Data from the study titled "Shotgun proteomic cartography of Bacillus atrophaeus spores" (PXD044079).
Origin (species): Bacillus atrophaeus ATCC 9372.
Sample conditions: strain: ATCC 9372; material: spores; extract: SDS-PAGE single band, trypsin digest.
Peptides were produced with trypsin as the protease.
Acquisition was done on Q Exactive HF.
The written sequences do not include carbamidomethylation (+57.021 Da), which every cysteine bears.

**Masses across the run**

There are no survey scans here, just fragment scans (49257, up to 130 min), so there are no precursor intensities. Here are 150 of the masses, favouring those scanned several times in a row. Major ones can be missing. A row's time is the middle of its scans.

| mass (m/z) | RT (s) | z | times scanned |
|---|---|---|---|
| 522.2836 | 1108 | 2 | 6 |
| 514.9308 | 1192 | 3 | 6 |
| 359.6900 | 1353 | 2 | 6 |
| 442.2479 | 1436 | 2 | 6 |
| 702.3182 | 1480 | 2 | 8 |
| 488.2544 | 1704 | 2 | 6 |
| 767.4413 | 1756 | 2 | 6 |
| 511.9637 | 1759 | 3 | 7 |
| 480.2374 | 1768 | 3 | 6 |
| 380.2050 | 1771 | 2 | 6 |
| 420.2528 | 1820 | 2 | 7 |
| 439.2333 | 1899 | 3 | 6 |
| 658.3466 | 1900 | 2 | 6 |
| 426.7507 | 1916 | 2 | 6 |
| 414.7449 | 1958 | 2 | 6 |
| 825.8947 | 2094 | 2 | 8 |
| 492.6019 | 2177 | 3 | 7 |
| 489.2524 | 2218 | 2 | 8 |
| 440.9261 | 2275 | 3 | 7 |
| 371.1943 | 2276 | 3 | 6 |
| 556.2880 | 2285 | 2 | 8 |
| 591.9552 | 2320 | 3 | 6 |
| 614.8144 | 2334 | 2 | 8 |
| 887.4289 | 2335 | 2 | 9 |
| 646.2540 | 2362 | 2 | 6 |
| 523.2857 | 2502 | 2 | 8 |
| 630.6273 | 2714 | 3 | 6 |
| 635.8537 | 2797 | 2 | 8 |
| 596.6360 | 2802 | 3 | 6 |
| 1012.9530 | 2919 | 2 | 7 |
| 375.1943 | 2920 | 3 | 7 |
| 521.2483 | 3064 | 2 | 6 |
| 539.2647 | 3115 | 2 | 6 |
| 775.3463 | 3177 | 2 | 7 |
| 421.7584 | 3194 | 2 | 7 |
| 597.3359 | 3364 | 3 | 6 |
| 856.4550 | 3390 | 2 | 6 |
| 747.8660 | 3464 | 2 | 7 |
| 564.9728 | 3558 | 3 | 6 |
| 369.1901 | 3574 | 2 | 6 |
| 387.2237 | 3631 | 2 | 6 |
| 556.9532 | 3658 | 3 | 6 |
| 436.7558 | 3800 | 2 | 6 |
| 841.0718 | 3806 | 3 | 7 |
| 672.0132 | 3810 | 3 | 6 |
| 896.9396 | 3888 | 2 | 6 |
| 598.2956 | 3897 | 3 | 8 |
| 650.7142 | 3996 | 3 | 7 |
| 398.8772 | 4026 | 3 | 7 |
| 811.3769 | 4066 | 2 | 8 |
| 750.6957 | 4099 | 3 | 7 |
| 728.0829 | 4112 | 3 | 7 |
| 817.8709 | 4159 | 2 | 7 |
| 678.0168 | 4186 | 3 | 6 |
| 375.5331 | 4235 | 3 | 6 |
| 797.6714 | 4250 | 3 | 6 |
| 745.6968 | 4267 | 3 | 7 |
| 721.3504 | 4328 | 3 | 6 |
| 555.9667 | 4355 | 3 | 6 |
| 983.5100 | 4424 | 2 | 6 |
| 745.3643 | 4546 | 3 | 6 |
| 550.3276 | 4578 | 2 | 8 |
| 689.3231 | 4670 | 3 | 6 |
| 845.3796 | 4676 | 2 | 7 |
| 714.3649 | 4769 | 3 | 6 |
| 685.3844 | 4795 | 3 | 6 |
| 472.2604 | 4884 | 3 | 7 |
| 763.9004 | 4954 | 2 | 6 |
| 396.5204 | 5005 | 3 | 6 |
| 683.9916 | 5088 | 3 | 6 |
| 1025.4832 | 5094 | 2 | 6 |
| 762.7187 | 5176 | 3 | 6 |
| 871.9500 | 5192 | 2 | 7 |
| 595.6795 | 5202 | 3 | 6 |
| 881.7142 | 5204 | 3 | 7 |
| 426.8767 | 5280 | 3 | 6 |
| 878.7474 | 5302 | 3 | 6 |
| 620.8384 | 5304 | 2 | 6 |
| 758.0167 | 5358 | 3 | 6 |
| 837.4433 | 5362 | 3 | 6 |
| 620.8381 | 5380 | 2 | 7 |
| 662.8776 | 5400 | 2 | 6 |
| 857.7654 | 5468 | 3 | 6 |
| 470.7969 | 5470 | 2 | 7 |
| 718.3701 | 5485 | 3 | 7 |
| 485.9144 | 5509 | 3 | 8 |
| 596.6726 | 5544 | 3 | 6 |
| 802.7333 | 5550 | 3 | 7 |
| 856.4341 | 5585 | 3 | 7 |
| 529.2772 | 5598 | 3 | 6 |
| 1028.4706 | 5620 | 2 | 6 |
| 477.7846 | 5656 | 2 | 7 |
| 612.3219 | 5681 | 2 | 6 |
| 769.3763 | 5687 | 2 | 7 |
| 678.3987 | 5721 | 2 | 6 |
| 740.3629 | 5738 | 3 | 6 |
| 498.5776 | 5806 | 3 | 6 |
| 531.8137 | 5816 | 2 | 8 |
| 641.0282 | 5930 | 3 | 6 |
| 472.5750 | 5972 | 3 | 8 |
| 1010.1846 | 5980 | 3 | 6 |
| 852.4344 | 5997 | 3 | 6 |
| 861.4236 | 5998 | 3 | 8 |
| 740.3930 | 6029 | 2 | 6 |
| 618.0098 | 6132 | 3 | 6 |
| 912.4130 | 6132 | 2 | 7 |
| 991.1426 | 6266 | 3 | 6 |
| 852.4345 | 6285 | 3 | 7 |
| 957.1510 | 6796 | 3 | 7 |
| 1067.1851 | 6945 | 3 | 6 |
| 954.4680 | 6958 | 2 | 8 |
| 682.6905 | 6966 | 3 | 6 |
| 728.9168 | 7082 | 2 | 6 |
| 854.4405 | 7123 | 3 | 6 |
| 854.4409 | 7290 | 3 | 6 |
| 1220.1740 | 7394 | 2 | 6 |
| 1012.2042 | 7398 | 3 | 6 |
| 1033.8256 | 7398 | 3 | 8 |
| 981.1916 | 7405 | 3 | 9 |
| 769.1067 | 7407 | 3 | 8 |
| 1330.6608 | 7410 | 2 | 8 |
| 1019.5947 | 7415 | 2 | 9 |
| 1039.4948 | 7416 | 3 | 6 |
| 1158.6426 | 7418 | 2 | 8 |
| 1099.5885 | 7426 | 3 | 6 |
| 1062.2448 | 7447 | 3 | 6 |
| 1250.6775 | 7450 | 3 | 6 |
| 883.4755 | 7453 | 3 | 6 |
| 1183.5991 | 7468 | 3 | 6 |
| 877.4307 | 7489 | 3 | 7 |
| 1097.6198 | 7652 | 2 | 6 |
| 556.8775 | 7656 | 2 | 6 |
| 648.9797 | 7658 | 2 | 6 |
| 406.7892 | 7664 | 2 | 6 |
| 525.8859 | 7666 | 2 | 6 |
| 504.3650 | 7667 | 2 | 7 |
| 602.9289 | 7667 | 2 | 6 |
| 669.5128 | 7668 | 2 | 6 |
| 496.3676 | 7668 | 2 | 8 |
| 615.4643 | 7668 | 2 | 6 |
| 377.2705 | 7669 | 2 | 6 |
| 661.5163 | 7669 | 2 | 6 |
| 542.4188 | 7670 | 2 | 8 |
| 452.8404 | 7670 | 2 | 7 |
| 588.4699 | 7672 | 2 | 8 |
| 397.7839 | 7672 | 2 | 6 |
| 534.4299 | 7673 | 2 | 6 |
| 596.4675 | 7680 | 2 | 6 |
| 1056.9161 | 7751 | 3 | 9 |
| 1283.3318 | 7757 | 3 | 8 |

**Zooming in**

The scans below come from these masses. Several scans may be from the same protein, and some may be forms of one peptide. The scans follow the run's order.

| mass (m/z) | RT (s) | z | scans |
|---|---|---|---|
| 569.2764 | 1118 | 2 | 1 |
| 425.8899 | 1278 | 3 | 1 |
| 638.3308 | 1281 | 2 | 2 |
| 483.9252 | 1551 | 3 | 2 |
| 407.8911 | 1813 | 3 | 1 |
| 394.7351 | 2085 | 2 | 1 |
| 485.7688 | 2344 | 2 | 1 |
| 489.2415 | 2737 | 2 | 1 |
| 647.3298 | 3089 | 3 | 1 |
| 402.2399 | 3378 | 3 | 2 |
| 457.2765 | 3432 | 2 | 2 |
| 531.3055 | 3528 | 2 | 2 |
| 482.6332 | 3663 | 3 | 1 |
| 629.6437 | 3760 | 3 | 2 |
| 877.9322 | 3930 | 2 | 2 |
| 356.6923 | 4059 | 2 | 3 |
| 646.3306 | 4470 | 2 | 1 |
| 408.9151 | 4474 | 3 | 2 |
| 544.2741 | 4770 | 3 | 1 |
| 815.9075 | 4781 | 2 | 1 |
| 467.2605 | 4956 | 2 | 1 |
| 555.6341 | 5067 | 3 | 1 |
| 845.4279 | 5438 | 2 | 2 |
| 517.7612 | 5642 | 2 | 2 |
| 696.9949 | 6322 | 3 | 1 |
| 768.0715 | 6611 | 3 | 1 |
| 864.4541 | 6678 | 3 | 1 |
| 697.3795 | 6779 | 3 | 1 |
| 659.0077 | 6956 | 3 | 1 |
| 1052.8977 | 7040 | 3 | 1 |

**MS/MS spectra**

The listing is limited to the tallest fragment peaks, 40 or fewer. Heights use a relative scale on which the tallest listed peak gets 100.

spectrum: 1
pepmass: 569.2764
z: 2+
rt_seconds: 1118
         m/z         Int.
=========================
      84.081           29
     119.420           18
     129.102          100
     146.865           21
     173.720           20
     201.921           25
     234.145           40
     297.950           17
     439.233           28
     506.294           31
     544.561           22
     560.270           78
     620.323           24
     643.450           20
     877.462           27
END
Suggested sequence: EMKEDGTLSK, probability 90%
Ions assigned:
  234.145 y2
  620.323 y6
  877.462 y8
  439.233 y8++
  129.102 y1-H2O
  560.270 prec-H2O++
  84.081 immonium K-NH3

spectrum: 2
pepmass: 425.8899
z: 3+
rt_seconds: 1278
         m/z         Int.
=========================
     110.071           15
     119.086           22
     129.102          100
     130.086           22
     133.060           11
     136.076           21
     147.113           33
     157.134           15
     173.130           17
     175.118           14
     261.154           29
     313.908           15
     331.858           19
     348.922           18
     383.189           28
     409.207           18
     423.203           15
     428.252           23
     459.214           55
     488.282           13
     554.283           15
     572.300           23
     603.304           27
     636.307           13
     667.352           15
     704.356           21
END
Suggested sequence: KGSGELTDQVNK, probability 99%
Ions assigned:
  147.113 y1
  261.154 y2
  488.282 y4
  603.304 y5
  704.356 y6
  383.189 y11+++
  459.214 b5
  572.300 b6
  129.102 y1-H2O
  130.086 y1-NH3
  554.283 b6-H2O

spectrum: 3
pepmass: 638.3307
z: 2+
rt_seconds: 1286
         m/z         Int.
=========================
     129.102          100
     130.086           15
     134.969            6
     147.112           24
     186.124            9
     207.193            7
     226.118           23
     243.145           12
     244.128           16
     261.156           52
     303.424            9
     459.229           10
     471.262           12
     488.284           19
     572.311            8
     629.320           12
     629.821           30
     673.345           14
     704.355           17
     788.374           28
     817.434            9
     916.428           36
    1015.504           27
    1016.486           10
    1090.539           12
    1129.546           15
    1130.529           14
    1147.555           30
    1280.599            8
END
Same neutral mass as scan 2, at another charge and at about the same time. The peaks in common include that scan's b6, y1, y2, y4 and y6.
Suggested sequence: KGSGELTDQVNK, probability 99%
Ions assigned:
  147.112 y1
  261.156 y2
  488.284 y4
  704.355 y6
  817.434 y7
  1090.539 y10
  1147.555 y11
  186.124 b2
  572.311 b6
  673.345 b7
  788.374 b8
  916.428 b9
  1015.504 b10
  1129.546 b11
  129.102 y1-H2O
  130.086 y1-NH3
  243.145 y2-H2O
  244.128 y2-NH3
  471.262 y4-NH3
  1130.529 y11-NH3
  629.320 prec-H2O++
  629.821 prec-NH3++

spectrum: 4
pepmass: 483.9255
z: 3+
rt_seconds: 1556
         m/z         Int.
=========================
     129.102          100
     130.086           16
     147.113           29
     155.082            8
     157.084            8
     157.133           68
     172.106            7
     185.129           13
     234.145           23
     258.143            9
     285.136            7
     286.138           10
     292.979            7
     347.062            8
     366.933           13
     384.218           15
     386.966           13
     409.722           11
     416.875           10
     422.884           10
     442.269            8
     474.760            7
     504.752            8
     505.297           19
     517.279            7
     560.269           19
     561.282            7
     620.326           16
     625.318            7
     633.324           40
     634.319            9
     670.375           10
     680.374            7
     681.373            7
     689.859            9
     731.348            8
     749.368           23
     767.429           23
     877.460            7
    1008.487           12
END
Against scan 1, this peptide measures about 312.22 Da heavier. Shared peaks include scan 1's y2, y6 and y8.
Suggested sequence: ALKEMKEDGTLSK, probability 99%
Ions assigned:
  147.113 y1
  234.145 y2
  505.297 y5
  620.326 y6
  749.368 y7
  877.460 y8
  504.752 y9++
  633.324 y11++
  689.859 y12++
  185.129 b2
  442.269 b4
  129.102 y1-H2O
  130.086 y1-NH3
  560.269 y10-H2O++
  157.133 a2
  258.143 internal-KE
  517.279 internal-KEMK

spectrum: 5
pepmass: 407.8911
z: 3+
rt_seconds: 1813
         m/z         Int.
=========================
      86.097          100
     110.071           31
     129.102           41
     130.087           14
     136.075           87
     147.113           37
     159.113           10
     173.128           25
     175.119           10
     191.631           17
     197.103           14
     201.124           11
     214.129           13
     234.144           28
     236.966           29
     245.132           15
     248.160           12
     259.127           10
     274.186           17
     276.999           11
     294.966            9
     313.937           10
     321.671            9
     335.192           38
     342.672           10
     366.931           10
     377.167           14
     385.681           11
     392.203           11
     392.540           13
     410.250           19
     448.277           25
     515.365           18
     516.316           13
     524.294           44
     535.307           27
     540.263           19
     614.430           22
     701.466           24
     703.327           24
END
Suggested sequence: GRPVNYSITSK, probability 99%
Ions assigned:
  147.113 y1
  234.144 y2
  335.192 y3
  448.277 y4
  535.307 y5
  214.129 b2
  410.250 b4
  524.294 b5
  129.102 y1-H2O
  130.087 y1-NH3
  197.103 b2-NH3
  173.128 internal-SI-CO
  201.124 internal-SI
  86.097 immonium L/I
  136.075 immonium Y

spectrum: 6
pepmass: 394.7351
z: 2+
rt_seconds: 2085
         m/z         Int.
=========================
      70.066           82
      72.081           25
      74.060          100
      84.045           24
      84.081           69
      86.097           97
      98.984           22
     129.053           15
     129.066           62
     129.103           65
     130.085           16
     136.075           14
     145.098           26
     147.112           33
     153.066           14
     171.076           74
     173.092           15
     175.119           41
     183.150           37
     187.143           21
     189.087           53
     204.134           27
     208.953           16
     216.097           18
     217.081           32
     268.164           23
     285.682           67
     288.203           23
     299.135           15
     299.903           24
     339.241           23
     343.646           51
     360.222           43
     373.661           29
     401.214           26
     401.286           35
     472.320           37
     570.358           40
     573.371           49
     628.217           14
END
Suggested sequence: TNTALLR, probability 99%
Ions assigned:
  175.119 y1
  288.203 y2
  401.286 y3
  472.320 y4
  573.371 y5
  216.097 b2
  299.135 b3-H2O
  74.060 a1
  86.097 immonium L/I

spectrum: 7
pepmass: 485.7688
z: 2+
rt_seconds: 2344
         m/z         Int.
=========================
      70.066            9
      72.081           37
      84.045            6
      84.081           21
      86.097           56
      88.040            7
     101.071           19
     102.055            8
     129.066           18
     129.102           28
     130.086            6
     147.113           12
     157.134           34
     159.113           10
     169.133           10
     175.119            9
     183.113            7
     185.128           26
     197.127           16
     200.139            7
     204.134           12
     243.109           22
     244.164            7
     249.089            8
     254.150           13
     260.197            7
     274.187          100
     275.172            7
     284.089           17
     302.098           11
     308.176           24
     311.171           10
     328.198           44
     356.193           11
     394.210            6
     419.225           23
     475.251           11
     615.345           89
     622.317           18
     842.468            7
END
Suggested sequence: GAGGLPVGSAGK, probability 99%
Ions assigned:
  147.113 y1
  204.134 y2
  275.172 y3
  419.225 y5
  615.345 y7
  308.176 y7++
  842.468 y10
  129.066 b2
  243.109 b4
  356.193 b5
  129.102 y1-H2O
  130.086 y1-NH3
  101.071 a2
  328.198 a5
  169.133 internal-PV-CO
  197.127 internal-PV
  254.150 internal-PVG
  70.066 immonium P
  72.081 immonium V
  84.081 immonium K-NH3
  86.097 immonium L/I

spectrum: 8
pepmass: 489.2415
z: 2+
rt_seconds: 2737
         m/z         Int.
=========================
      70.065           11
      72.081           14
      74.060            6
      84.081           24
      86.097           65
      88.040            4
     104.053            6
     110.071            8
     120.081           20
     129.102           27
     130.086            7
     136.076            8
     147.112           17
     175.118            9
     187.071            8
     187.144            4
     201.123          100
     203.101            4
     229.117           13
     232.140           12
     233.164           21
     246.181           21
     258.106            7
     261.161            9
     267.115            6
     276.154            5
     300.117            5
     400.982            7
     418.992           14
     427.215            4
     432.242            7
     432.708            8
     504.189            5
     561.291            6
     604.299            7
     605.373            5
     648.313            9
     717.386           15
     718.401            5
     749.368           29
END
Suggested sequence: DITSEADVK, probability 99%
Ions assigned:
  147.112 y1
  246.181 y2
  432.242 y4
  561.291 y5
  648.313 y6
  749.368 y7
  229.117 b2
  129.102 y1-H2O
  130.086 y1-NH3
  88.040 a1
  201.123 a2
  187.071 internal-AD
  72.081 immonium V
  74.060 immonium T
  84.081 immonium K-NH3
  86.097 immonium L/I

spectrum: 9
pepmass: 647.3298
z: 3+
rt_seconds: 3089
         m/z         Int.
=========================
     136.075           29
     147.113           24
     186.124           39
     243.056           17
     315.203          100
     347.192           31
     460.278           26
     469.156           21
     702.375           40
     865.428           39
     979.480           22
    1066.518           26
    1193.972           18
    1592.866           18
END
Suggested sequence: GKTSAQSLTSNYNQLAEK, probability 90%
Ions assigned:
  147.113 y1
  347.192 y3
  460.278 y4
  702.375 y6
  865.428 y7
  979.480 y8
  1066.518 y9
  186.124 b2
  136.075 immonium Y

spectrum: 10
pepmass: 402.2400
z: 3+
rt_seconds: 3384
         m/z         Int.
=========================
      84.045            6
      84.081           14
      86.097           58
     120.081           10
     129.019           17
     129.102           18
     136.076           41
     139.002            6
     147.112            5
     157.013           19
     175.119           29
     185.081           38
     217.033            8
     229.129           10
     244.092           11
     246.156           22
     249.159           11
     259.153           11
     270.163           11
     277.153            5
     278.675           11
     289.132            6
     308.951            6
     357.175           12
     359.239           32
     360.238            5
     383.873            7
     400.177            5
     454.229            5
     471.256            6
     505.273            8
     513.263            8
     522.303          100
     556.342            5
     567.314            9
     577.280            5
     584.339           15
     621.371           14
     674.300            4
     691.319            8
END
Suggested sequence: VKDQLVYLAR, probability 98%
Ions assigned:
  175.119 y1
  246.156 y2
  359.239 y3
  522.303 y4
  621.371 y5
  471.256 b4
  584.339 b5
  229.129 y2-NH3
  505.273 y4-NH3
  454.229 b4-NH3
  567.314 b5-NH3
  556.342 a5
  244.092 internal-DQ
  249.159 internal-YL-CO
  277.153 internal-YL
  357.175 internal-DQL
  84.045 immonium Q-NH3
  84.081 immonium K-NH3
  86.097 immonium L/I
  136.076 immonium Y

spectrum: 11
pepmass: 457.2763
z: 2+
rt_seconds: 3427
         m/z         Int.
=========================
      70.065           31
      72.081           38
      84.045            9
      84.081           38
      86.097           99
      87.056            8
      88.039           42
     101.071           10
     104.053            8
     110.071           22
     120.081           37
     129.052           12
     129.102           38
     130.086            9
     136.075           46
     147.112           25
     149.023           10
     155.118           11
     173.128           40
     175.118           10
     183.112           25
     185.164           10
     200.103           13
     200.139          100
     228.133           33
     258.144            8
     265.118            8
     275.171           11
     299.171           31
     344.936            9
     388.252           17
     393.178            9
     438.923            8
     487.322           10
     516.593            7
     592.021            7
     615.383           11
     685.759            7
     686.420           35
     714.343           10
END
Suggested sequence: NLAQVLQK, probability 99%
Ions assigned:
  147.112 y1
  275.171 y2
  388.252 y3
  487.322 y4
  615.383 y5
  686.420 y6
  228.133 b2
  299.171 b3
  129.102 y1-H2O
  130.086 y1-NH3
  258.144 y2-NH3
  87.056 a1
  200.139 a2
  200.103 internal-AQ
  72.081 immonium V
  84.045 immonium Q-NH3
  84.081 immonium K-NH3
  86.097 immonium L/I
  101.071 immonium Q

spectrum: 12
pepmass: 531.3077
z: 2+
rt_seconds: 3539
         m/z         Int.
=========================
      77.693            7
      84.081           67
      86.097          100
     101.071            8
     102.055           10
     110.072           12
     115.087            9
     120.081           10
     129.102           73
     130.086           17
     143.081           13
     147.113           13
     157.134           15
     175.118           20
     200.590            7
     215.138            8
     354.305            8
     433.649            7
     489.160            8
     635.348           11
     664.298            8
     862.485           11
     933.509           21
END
Suggested sequence: KANLAEFIR, probability 99%
Ions assigned:
  175.118 y1
  635.348 y5
  862.485 y7
  933.509 y8
  84.081 immonium K-NH3
  86.097 immonium L/I
  102.055 immonium E
  120.081 immonium F

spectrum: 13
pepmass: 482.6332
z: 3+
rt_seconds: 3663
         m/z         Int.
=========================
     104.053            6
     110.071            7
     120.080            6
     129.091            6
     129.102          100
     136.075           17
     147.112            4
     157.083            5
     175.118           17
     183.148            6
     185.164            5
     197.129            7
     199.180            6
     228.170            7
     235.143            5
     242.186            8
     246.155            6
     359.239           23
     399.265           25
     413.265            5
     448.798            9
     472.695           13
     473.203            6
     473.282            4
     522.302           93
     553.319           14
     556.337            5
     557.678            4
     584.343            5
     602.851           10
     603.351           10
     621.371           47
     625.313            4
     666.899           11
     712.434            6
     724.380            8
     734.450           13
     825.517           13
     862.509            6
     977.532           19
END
Against scan 10, the neutral mass is about 241.18 Da heavier. The peaks in common include scan 10's y1, y2, y3, y4 and y5. Moved by the same mass: scan 10's b4 to 712.434 (b6 here), b5 to 825.517 (b7 here).
Suggested sequence: LKVKDQLVYLAR, probability 99%
Ions assigned:
  175.118 y1
  246.155 y2
  359.239 y3
  522.302 y4
  621.371 y5
  734.450 y6
  862.509 y7
  977.532 y8
  553.319 y9++
  602.851 y10++
  666.899 y11++
  242.186 b2
  712.434 b6
  825.517 b7
  413.265 b7++
  228.170 internal-KV
  136.075 immonium Y
  603.351 y10++ isotope

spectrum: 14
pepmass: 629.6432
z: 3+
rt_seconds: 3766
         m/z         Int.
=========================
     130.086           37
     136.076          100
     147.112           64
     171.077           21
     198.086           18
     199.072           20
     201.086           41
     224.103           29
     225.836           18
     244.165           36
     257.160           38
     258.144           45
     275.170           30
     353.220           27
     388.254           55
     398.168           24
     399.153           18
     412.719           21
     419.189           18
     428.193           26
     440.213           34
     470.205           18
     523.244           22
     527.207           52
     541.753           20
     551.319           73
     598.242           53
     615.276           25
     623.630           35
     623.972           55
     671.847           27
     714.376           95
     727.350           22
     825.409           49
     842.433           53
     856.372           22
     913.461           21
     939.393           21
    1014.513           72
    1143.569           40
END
Suggested sequence: QSAEEAKETAQYYLQK, probability 99%
Ions assigned:
  147.112 y1
  275.170 y2
  388.254 y3
  551.319 y4
  714.376 y5
  842.433 y6
  913.461 y7
  1014.513 y8
  1143.569 y9
  671.847 y11++
  523.244 b10++
  130.086 y1-NH3
  257.160 y2-H2O
  258.144 y2-NH3
  825.409 y6-NH3
  198.086 b2-H2O
  199.072 b2-NH3
  398.168 b4-H2O
  399.153 b4-NH3
  527.207 b5-H2O
  598.242 b6-H2O
  856.372 b8-NH3
  428.193 b8-H2O++
  623.630 prec-H2O+++
  623.972 prec-NH3+++
  201.086 internal-AE
  440.213 internal-YYL
  136.076 immonium Y

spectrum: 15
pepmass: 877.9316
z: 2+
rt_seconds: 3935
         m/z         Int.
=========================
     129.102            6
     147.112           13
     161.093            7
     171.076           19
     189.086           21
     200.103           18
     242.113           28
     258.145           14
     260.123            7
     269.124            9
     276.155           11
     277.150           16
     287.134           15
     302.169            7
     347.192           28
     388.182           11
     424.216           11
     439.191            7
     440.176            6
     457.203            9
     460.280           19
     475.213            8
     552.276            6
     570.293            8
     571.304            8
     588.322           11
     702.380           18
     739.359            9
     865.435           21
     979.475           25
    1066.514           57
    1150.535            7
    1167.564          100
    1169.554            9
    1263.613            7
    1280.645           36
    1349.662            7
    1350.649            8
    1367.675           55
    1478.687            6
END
Relative to scan 9, the neutral mass is about 185.12 Da lighter. The peaks in common include that scan's y1, y3, y4, y6, y7, y8 and y9.
Suggested sequence: TSAQSLTSNYNQLAEK, probability 99%
Ions assigned:
  147.112 y1
  276.155 y2
  347.192 y3
  460.280 y4
  702.380 y6
  865.435 y7
  979.475 y8
  1066.514 y9
  1167.564 y10
  1280.645 y11
  1367.675 y12
  189.086 b2
  260.123 b3
  388.182 b4
  475.213 b5
  129.102 y1-H2O
  258.145 y2-H2O
  571.304 y5-NH3
  1150.535 y10-NH3
  1263.613 y11-NH3
  1349.662 y12-H2O
  1350.649 y12-NH3
  739.359 y13-H2O++
  171.076 b2-H2O
  242.113 b3-H2O
  457.203 b5-H2O
  161.093 a2
  200.103 internal-AQ
  269.124 internal-SAQ-H2O
  287.134 internal-SAQ
  302.169 internal-SLT

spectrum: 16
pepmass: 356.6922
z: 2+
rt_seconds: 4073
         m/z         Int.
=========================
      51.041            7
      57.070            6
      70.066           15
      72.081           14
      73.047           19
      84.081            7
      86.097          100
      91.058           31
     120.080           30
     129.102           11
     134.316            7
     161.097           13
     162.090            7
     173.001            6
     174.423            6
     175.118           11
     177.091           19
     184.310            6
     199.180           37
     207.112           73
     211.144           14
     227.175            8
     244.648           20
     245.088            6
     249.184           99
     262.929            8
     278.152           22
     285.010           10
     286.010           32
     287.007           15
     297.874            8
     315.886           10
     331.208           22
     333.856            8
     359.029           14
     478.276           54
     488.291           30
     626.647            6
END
Suggested sequence: not identified

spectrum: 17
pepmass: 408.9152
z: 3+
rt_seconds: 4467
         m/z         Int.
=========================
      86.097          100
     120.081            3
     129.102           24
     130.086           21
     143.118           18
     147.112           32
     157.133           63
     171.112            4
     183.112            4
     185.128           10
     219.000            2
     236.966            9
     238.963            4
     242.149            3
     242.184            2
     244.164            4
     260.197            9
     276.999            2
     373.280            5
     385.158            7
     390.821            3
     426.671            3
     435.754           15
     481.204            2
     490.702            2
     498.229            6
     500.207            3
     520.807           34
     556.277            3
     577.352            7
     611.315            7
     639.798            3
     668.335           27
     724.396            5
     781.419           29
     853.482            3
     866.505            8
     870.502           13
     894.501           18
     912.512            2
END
Suggested sequence: ALGIPREDILK, probability 99%
Ions assigned:
  147.112 y1
  260.197 y2
  373.280 y3
  870.502 y7
  435.754 y7++
  520.807 y9++
  577.352 y10++
  185.128 b2
  242.149 b3
  129.102 y1-H2O
  130.086 y1-NH3
  242.184 y2-H2O
  853.482 y7-NH3
  157.133 a2
  143.118 internal-LG-CO
  171.112 internal-LG
  498.229 internal-PRED
  611.315 internal-PREDI
  724.396 internal-PREDIL
  86.097 immonium L/I

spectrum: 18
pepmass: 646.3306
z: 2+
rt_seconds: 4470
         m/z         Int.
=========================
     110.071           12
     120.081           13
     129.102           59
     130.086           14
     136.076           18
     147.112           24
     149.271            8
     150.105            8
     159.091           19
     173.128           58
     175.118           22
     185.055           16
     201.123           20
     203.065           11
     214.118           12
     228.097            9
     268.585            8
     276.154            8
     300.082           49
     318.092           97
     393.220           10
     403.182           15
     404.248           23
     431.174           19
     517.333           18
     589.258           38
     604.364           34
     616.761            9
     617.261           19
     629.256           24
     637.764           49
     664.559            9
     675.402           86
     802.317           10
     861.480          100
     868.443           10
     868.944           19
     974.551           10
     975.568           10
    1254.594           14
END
Suggested sequence: DSDLWASIKEK, probability 99%
Ions assigned:
  147.112 y1
  276.154 y2
  404.248 y3
  517.333 y4
  604.364 y5
  675.402 y6
  861.480 y7
  203.065 b2
  318.092 b3
  431.174 b4
  129.102 y1-H2O
  130.086 y1-NH3
  185.055 b2-H2O
  300.082 b3-H2O
  403.182 a4
  173.128 internal-SI-CO
  201.123 internal-SI
  159.091 immonium W

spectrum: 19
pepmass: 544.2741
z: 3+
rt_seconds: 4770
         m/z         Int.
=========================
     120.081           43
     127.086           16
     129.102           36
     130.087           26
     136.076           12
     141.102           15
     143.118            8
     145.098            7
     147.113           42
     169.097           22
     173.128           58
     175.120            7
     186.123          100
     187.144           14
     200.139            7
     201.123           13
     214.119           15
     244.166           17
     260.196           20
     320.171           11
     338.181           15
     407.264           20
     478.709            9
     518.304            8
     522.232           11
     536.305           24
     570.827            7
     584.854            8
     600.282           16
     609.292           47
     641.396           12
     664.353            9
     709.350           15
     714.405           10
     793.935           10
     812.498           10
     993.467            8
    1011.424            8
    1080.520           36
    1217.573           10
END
Suggested sequence: NVSIHSDDNLEFLK, probability 99%
Ions assigned:
  147.113 y1
  260.196 y2
  407.264 y3
  536.305 y4
  1080.520 y9
  1217.573 y10
  609.292 y10++
  709.350 y12++
  214.119 b2
  129.102 y1-H2O
  130.087 y1-NH3
  600.282 y10-H2O++
  186.123 a2
  173.128 internal-SI-CO
  201.123 internal-SI
  320.171 internal-SIH-H2O
  338.181 internal-SIH
  120.081 immonium F

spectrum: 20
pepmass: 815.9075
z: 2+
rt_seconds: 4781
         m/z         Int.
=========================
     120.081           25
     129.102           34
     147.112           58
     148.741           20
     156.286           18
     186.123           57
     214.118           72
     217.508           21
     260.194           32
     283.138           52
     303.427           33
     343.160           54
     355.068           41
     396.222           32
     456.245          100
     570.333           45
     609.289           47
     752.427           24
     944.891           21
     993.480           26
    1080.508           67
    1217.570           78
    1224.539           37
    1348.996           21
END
Same neutral mass as scan 19, at another charge and at about the same time. Recurring here: that scan's b2, y1, y2, y9, y10 and y10++.
Suggested sequence: NVSIHSDDNLEFLK, probability 99%
Ions assigned:
  147.112 y1
  260.194 y2
  993.480 y8
  1080.508 y9
  1217.570 y10
  609.289 y10++
  214.118 b2
  1224.539 b11
  129.102 y1-H2O
  283.138 b3-H2O
  396.222 b4-H2O
  186.123 a2
  343.160 internal-DNL
  120.081 immonium F

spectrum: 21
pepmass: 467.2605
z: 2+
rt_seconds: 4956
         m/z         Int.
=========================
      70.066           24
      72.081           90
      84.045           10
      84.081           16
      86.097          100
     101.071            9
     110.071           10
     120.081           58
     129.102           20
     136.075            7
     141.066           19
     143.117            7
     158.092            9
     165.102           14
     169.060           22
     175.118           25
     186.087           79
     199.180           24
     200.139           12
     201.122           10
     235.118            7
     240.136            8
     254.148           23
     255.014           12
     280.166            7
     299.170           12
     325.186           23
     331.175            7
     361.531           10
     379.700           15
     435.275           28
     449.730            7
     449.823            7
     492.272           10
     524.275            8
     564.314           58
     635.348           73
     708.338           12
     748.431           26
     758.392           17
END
Suggested sequence: ANLAEFIR, probability 99%
Ions assigned:
  175.118 y1
  435.275 y3
  564.314 y4
  635.348 y5
  748.431 y6
  186.087 b2
  299.170 b3
  169.060 b2-NH3
  158.092 a2
  84.045 immonium E-H2O
  86.097 immonium L/I
  120.081 immonium F

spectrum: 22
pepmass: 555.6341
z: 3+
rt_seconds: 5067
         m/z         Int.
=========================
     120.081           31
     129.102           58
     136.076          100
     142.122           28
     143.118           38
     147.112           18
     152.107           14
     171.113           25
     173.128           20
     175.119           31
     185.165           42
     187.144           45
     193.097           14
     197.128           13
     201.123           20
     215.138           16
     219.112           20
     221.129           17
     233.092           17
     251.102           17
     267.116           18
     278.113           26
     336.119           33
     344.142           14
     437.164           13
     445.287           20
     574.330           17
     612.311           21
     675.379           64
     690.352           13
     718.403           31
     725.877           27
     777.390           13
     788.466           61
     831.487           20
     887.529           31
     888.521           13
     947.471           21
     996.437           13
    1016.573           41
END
Suggested sequence: LTGYDVEVITEAAKR, probability 99%
Ions assigned:
  175.119 y1
  445.287 y4
  574.330 y5
  675.379 y6
  788.466 y7
  887.529 y8
  1016.573 y9
  725.877 y13++
  215.138 b2
  197.128 b2-H2O
  187.144 a2
  336.119 internal-GYD
  344.142 internal-DVE
  437.164 internal-TGYD
  136.076 immonium Y

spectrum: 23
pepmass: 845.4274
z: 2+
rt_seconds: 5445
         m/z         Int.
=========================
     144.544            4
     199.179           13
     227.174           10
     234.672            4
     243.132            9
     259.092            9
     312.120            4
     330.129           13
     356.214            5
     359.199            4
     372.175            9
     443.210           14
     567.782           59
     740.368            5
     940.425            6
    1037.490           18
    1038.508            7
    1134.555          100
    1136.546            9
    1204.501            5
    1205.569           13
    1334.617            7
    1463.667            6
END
Suggested sequence: ILEEAPPAEFYASPR, probability 90%
Ions assigned:
  359.199 y3
  740.368 y6
  1037.490 y9
  1134.555 y10
  567.782 y10++
  1205.569 y11
  1334.617 y12
  1463.667 y13
  227.174 b2
  356.214 b3
  199.179 a2
  243.132 internal-LE
  259.092 internal-EE
  330.129 internal-EEA
  372.175 internal-LEE
  443.210 internal-LEEA

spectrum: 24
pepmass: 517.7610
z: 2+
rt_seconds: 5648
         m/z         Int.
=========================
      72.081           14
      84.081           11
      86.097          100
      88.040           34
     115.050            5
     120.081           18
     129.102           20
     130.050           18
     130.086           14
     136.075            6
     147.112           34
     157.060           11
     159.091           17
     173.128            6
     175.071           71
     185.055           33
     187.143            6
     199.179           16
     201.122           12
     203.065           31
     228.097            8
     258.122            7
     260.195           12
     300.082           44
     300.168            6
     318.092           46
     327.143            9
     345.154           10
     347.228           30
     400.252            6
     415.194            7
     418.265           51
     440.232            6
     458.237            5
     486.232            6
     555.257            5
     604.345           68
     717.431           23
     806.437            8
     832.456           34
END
Against scan 18, the neutral mass is about 257.14 Da lighter. The peaks in common include scan 18's b2, b3 and y1. Moved by the same mass: that scan's y4 to 260.195 (y2 here), y5 to 347.228 (y3 here), y6 to 418.265 (y4 here), y7 to 604.345 (y5 here).
Suggested sequence: DSDLWASIK, probability 99%
Ions assigned:
  147.112 y1
  260.195 y2
  347.228 y3
  418.265 y4
  604.345 y5
  717.431 y6
  832.456 y7
  203.065 b2
  318.092 b3
  129.102 y1-H2O
  130.086 y1-NH3
  400.252 y4-H2O
  201.122 y4-NH3++
  185.055 b2-H2O
  300.082 b3-H2O
  88.040 a1
  175.071 a2
  258.122 internal-WA
  300.168 internal-LW
  327.143 internal-WAS-H2O
  345.154 internal-WAS
  415.194 internal-DLW
  458.237 internal-LWAS
  486.232 internal-DLWA
  84.081 immonium K-NH3
  86.097 immonium L/I
  159.091 immonium W

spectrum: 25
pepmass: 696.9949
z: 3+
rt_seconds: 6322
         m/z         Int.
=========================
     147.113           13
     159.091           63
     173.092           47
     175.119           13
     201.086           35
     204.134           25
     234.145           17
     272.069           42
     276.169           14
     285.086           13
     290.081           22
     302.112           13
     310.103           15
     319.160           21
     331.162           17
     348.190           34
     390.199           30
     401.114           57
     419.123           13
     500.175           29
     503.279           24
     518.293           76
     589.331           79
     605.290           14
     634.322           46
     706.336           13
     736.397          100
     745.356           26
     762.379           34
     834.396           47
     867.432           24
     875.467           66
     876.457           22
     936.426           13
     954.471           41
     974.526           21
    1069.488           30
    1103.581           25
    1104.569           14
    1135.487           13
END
Suggested sequence: AEFKETQWDSMFAGLNSK, probability 99%
Ions assigned:
  147.113 y1
  234.145 y2
  348.190 y3
  518.293 y5
  589.331 y6
  736.397 y7
  867.432 y8
  954.471 y9
  1069.488 y10
  201.086 b2
  605.290 b5
  706.336 b6
  834.396 b7
  1135.487 b9
  331.162 y3-NH3
  936.426 y16-NH3++
  173.092 a2
  276.169 internal-FK
  302.112 internal-WD
  159.091 immonium W

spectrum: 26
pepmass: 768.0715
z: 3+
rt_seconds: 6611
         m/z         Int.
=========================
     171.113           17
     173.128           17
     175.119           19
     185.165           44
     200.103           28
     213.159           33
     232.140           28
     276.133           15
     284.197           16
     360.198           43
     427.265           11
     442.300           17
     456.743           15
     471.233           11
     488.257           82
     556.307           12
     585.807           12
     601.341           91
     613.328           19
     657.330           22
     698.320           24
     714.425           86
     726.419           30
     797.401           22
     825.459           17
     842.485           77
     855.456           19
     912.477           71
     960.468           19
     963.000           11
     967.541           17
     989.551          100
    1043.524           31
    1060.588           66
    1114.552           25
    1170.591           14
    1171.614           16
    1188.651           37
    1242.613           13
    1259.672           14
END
Suggested sequence: AGAKVEGIEGMAQAFQLIQQGR, probability 99%
Ions assigned:
  175.119 y1
  232.140 y2
  360.198 y3
  488.257 y4
  601.341 y5
  714.425 y6
  842.485 y7
  989.551 y8
  1060.588 y9
  1188.651 y10
  200.103 b3
  427.265 b5
  556.307 b6
  613.328 b7
  726.419 b8
  855.456 b9
  912.477 b10
  456.743 b10++
  1043.524 b11
  1114.552 b12
  1242.613 b13
  657.330 b14++
  471.233 y4-NH3
  825.459 y7-NH3
  1171.614 y10-NH3
  963.000 b19-H2O++
  171.113 internal-GI
  276.133 internal-FQ

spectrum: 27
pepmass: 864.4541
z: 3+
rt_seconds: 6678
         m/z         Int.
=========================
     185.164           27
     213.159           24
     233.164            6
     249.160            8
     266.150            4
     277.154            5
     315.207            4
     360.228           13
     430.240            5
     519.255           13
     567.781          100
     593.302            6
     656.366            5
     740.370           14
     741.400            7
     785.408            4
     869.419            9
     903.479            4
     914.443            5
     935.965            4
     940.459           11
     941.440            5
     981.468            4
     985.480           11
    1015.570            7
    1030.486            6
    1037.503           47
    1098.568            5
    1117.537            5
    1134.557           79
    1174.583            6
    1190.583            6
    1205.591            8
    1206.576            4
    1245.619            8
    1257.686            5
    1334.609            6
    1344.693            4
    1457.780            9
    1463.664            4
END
Compared with scan 23, the neutral mass is about 901.50 Da heavier. Recurring here: that scan's y6, y9, y10, y10++, y11 and y13.
Suggested sequence: IVFIDEGKILEEAPPAEFYASPR, probability 99%
Ions assigned:
  430.240 y4
  593.302 y5
  740.370 y6
  869.419 y7
  940.459 y8
  1037.503 y9
  519.255 y9++
  1134.557 y10
  567.781 y10++
  1205.591 y11
  1463.664 y13
  213.159 b2
  360.228 b3
  1015.570 b9
  1457.780 b13
  1117.537 y10-NH3
  185.164 a2
  266.150 internal-APP

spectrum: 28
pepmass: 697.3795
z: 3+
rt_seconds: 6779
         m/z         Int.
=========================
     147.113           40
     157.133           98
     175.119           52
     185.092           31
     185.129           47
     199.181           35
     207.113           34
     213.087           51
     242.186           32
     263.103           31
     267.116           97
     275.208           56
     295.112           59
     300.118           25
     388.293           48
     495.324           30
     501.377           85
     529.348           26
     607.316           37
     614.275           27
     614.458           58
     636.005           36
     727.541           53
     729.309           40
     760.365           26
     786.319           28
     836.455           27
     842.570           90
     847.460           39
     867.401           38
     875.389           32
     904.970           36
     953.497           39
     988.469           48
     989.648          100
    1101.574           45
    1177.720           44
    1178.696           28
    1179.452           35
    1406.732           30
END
Suggested sequence: LAPDSSLNDGMFDLIILKK, probability 99%
Ions assigned:
  147.113 y1
  275.208 y2
  388.293 y3
  501.377 y4
  614.458 y5
  727.541 y6
  842.570 y7
  989.648 y8
  495.324 y8++
  1177.720 y10
  847.460 y15++
  904.970 y16++
  953.497 y17++
  636.005 y17+++
  185.129 b2
  157.133 a2
  185.092 internal-PD-CO
  213.087 internal-PD
  242.186 internal-LK
  263.103 internal-FD
  300.118 internal-PDS
  614.275 internal-PDSSLN

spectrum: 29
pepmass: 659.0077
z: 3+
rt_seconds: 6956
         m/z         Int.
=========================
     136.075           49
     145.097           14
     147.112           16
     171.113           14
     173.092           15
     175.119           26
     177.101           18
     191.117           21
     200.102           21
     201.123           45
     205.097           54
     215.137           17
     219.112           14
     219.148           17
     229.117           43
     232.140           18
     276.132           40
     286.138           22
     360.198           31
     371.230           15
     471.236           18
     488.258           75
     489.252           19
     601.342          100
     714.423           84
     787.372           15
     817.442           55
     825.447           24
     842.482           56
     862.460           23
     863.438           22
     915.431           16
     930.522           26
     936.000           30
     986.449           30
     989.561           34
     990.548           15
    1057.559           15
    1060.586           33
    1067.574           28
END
Compared with scan 26, this peptide measures about 327.19 Da lighter. The peaks in common include scan 26's y2, y3, y4, y5, y6, y7, y8 and y9. Shifted by that mass: that scan's b6 to 229.117 (b2 here), b7 to 286.138 (b3 here), b12 to 787.372 (b8 here), b13 to 915.431 (b9 here).
Suggested sequence: VEGIEGMAQAFQLIQQGR, probability 99%
Ions assigned:
  175.119 y1
  232.140 y2
  360.198 y3
  488.258 y4
  601.342 y5
  714.423 y6
  842.482 y7
  989.561 y8
  1060.586 y9
  229.117 b2
  286.138 b3
  787.372 b8
  915.431 b9
  986.449 b10
  471.236 y4-NH3
  825.447 y7-NH3
  201.123 a2
  171.113 internal-GI
  191.117 internal-AF-CO
  200.102 internal-AQ
  219.112 internal-AF
  276.132 internal-FQ

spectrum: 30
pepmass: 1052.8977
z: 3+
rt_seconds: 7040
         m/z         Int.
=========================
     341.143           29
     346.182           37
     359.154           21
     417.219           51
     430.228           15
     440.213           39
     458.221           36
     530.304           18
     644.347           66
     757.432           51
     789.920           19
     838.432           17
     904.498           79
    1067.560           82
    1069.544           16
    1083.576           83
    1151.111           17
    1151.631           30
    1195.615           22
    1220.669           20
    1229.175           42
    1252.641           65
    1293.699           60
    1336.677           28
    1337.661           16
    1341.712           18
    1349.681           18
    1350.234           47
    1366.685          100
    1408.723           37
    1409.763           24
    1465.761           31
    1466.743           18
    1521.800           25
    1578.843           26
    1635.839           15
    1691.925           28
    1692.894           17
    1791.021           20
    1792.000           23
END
Suggested sequence: AADTVIEGVARPIDIGLVNGQYFINIAGGGR, probability 99%
Ions assigned:
  346.182 y4
  417.219 y5
  530.304 y6
  644.347 y7
  757.432 y8
  904.498 y9
  1067.560 y10
  1195.615 y11
  1252.641 y12
  1366.685 y13
  1465.761 y14
  1635.839 y16
  1151.111 y22++
  1229.175 y24++
  1350.234 y26++
  359.154 b4
  458.221 b5
  1083.576 b11
  1293.699 b13
  1408.723 b14
  1521.800 b15
  1578.843 b16
  789.920 b16++
  1691.925 b17
  1791.021 b18
  1220.669 y24-NH3++
  1341.712 y26-NH3++
  341.143 b4-H2O
  440.213 b5-H2O
  838.432 b9-H2O
  430.228 a5

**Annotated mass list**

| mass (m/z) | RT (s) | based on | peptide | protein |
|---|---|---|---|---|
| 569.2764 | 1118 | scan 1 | EMKEDGTLSK | Cystine ABC transporter (Substrate-binding lipoprotein) (A0ABM5M4V6) |
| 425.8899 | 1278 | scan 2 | KGSGELTDQVNK | Cystine ABC transporter (Substrate-binding lipoprotein) (A0ABM5M4V6) |
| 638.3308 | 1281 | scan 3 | KGSGELTDQVNK | Cystine ABC transporter (Substrate-binding lipoprotein) (A0ABM5M4V6) |
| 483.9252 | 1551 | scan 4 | ALKEMKEDGTLSK | Cystine ABC transporter (Substrate-binding lipoprotein) (A0ABM5M4V6) |
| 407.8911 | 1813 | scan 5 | GRPVNYSITSK | Na+-efflux ABC transporter (ATP-binding protein) (A0ABM5LU78) |
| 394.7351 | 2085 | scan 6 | TNTALLR | Germinant receptor protein B protein (A0ABM5M1I4) |
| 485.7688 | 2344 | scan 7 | GAGGLPVGSAGK | thiI |
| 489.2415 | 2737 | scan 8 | DITSEADVK | Cystine ABC transporter (Substrate-binding lipoprotein) (A0ABM5M4V6) |
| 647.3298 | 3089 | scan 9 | GKTSAQSLTSNYNQLAEK | Cystine ABC transporter (Substrate-binding lipoprotein) (A0ABM5M4V6) |
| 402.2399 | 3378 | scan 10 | VKDQLVYLAR | Na+-efflux ABC transporter (ATP-binding protein) (A0ABM5LU78) |
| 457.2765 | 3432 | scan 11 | NLAQVLQK | Lipid kinase (A0ABM5LTP7) |
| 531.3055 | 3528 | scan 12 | KANLAEFIR | Lipid kinase (A0ABM5LTP7) |
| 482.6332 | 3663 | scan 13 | LKVKDQLVYLAR | Na+-efflux ABC transporter (ATP-binding protein) (A0ABM5LU78) |
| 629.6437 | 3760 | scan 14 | QSAEEAKETAQYYLQK | Glutamine ABC transporter (ATP-binding protein) (A0ABM5LZR0) |
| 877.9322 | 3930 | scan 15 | TSAQSLTSNYNQLAEK | Cystine ABC transporter (Substrate-binding lipoprotein) (A0ABM5M4V6) |
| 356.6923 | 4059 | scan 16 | unlabelled | - |
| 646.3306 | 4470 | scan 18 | DSDLWASIKEK | Cystine ABC transporter (Substrate-binding lipoprotein) (A0ABM5M4V6) |
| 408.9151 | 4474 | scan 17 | ALGIPREDILK | Lipid kinase (A0ABM5LTP7) |
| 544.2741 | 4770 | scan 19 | NVSIHSDDNLEFLK | Na+-efflux ABC transporter (ATP-binding protein) (A0ABM5LU78) |
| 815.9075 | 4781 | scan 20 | NVSIHSDDNLEFLK | Na+-efflux ABC transporter (ATP-binding protein) (A0ABM5LU78) |
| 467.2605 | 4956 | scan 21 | ANLAEFIR | Lipid kinase (A0ABM5LTP7) |
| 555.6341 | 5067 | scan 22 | LTGYDVEVITEAAKR | Cystine ABC transporter (Substrate-binding lipoprotein) (A0ABM5M4V6) |
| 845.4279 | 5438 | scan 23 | ILEEAPPAEFYASPR | Glutamine ABC transporter (ATP-binding protein) (A0ABM5LZR0) |
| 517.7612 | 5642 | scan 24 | DSDLWASIK | Cystine ABC transporter (Substrate-binding lipoprotein) (A0ABM5M4V6) |
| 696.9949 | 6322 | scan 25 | AEFKETQWDSMFAGLNSK | Cystine ABC transporter (Substrate-binding lipoprotein) (A0ABM5M4V6) |
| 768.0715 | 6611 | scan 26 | AGAKVEGIEGMAQAFQLIQQGR | Cystine ABC transporter (Substrate-binding lipoprotein) (A0ABM5M4V6) |
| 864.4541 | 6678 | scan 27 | IVFIDEGKILEEAPPAEFYASPR | Glutamine ABC transporter (ATP-binding protein) (A0ABM5LZR0) |
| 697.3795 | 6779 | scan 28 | LAPDSSLNDGMFDLIILKK | Lipid kinase (A0ABM5LTP7) |
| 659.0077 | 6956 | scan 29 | VEGIEGMAQAFQLIQQGR | Cystine ABC transporter (Substrate-binding lipoprotein) (A0ABM5M4V6) |
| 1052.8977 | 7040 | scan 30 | AADTVIEGVARPIDIGLVNGQYFINIAGGGR | Lipid kinase (A0ABM5LTP7) |

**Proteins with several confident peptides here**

- Scans 1, 2, 3, 4, 8, 9, 15, 18, 22, 24, 25, 26 and 29: 12 peptides of Cystine ABC transporter (Substrate-binding lipoprotein) (BATR1942_20480, A0ABM5M4V6). These scans cover residues 34-44, 68-82, 87-104, 143-191 and 232-256 of its 268 residues.
- Scans 5, 10, 13, 19 and 20: 4 peptides of Na+-efflux ABC transporter (ATP-binding protein) (BATR1942_02570, A0ABM5LU78). These scans cover residues 62-72, 86-97 and 224-237 of its 298 residues.
- Scans 11, 12, 17, 21, 28 and 30: 6 peptides of Lipid kinase (BATR1942_00895, A0ABM5LTP7). These scans cover residues 20-27, 100-141 and 208-234 of its 303 residues.
- Scans 14, 23 and 27: 3 peptides of Glutamine ABC transporter (ATP-binding protein) (BATR1942_11430, A0ABM5LZR0). These scans cover residues 108-123 and 206-228 of its 242 residues.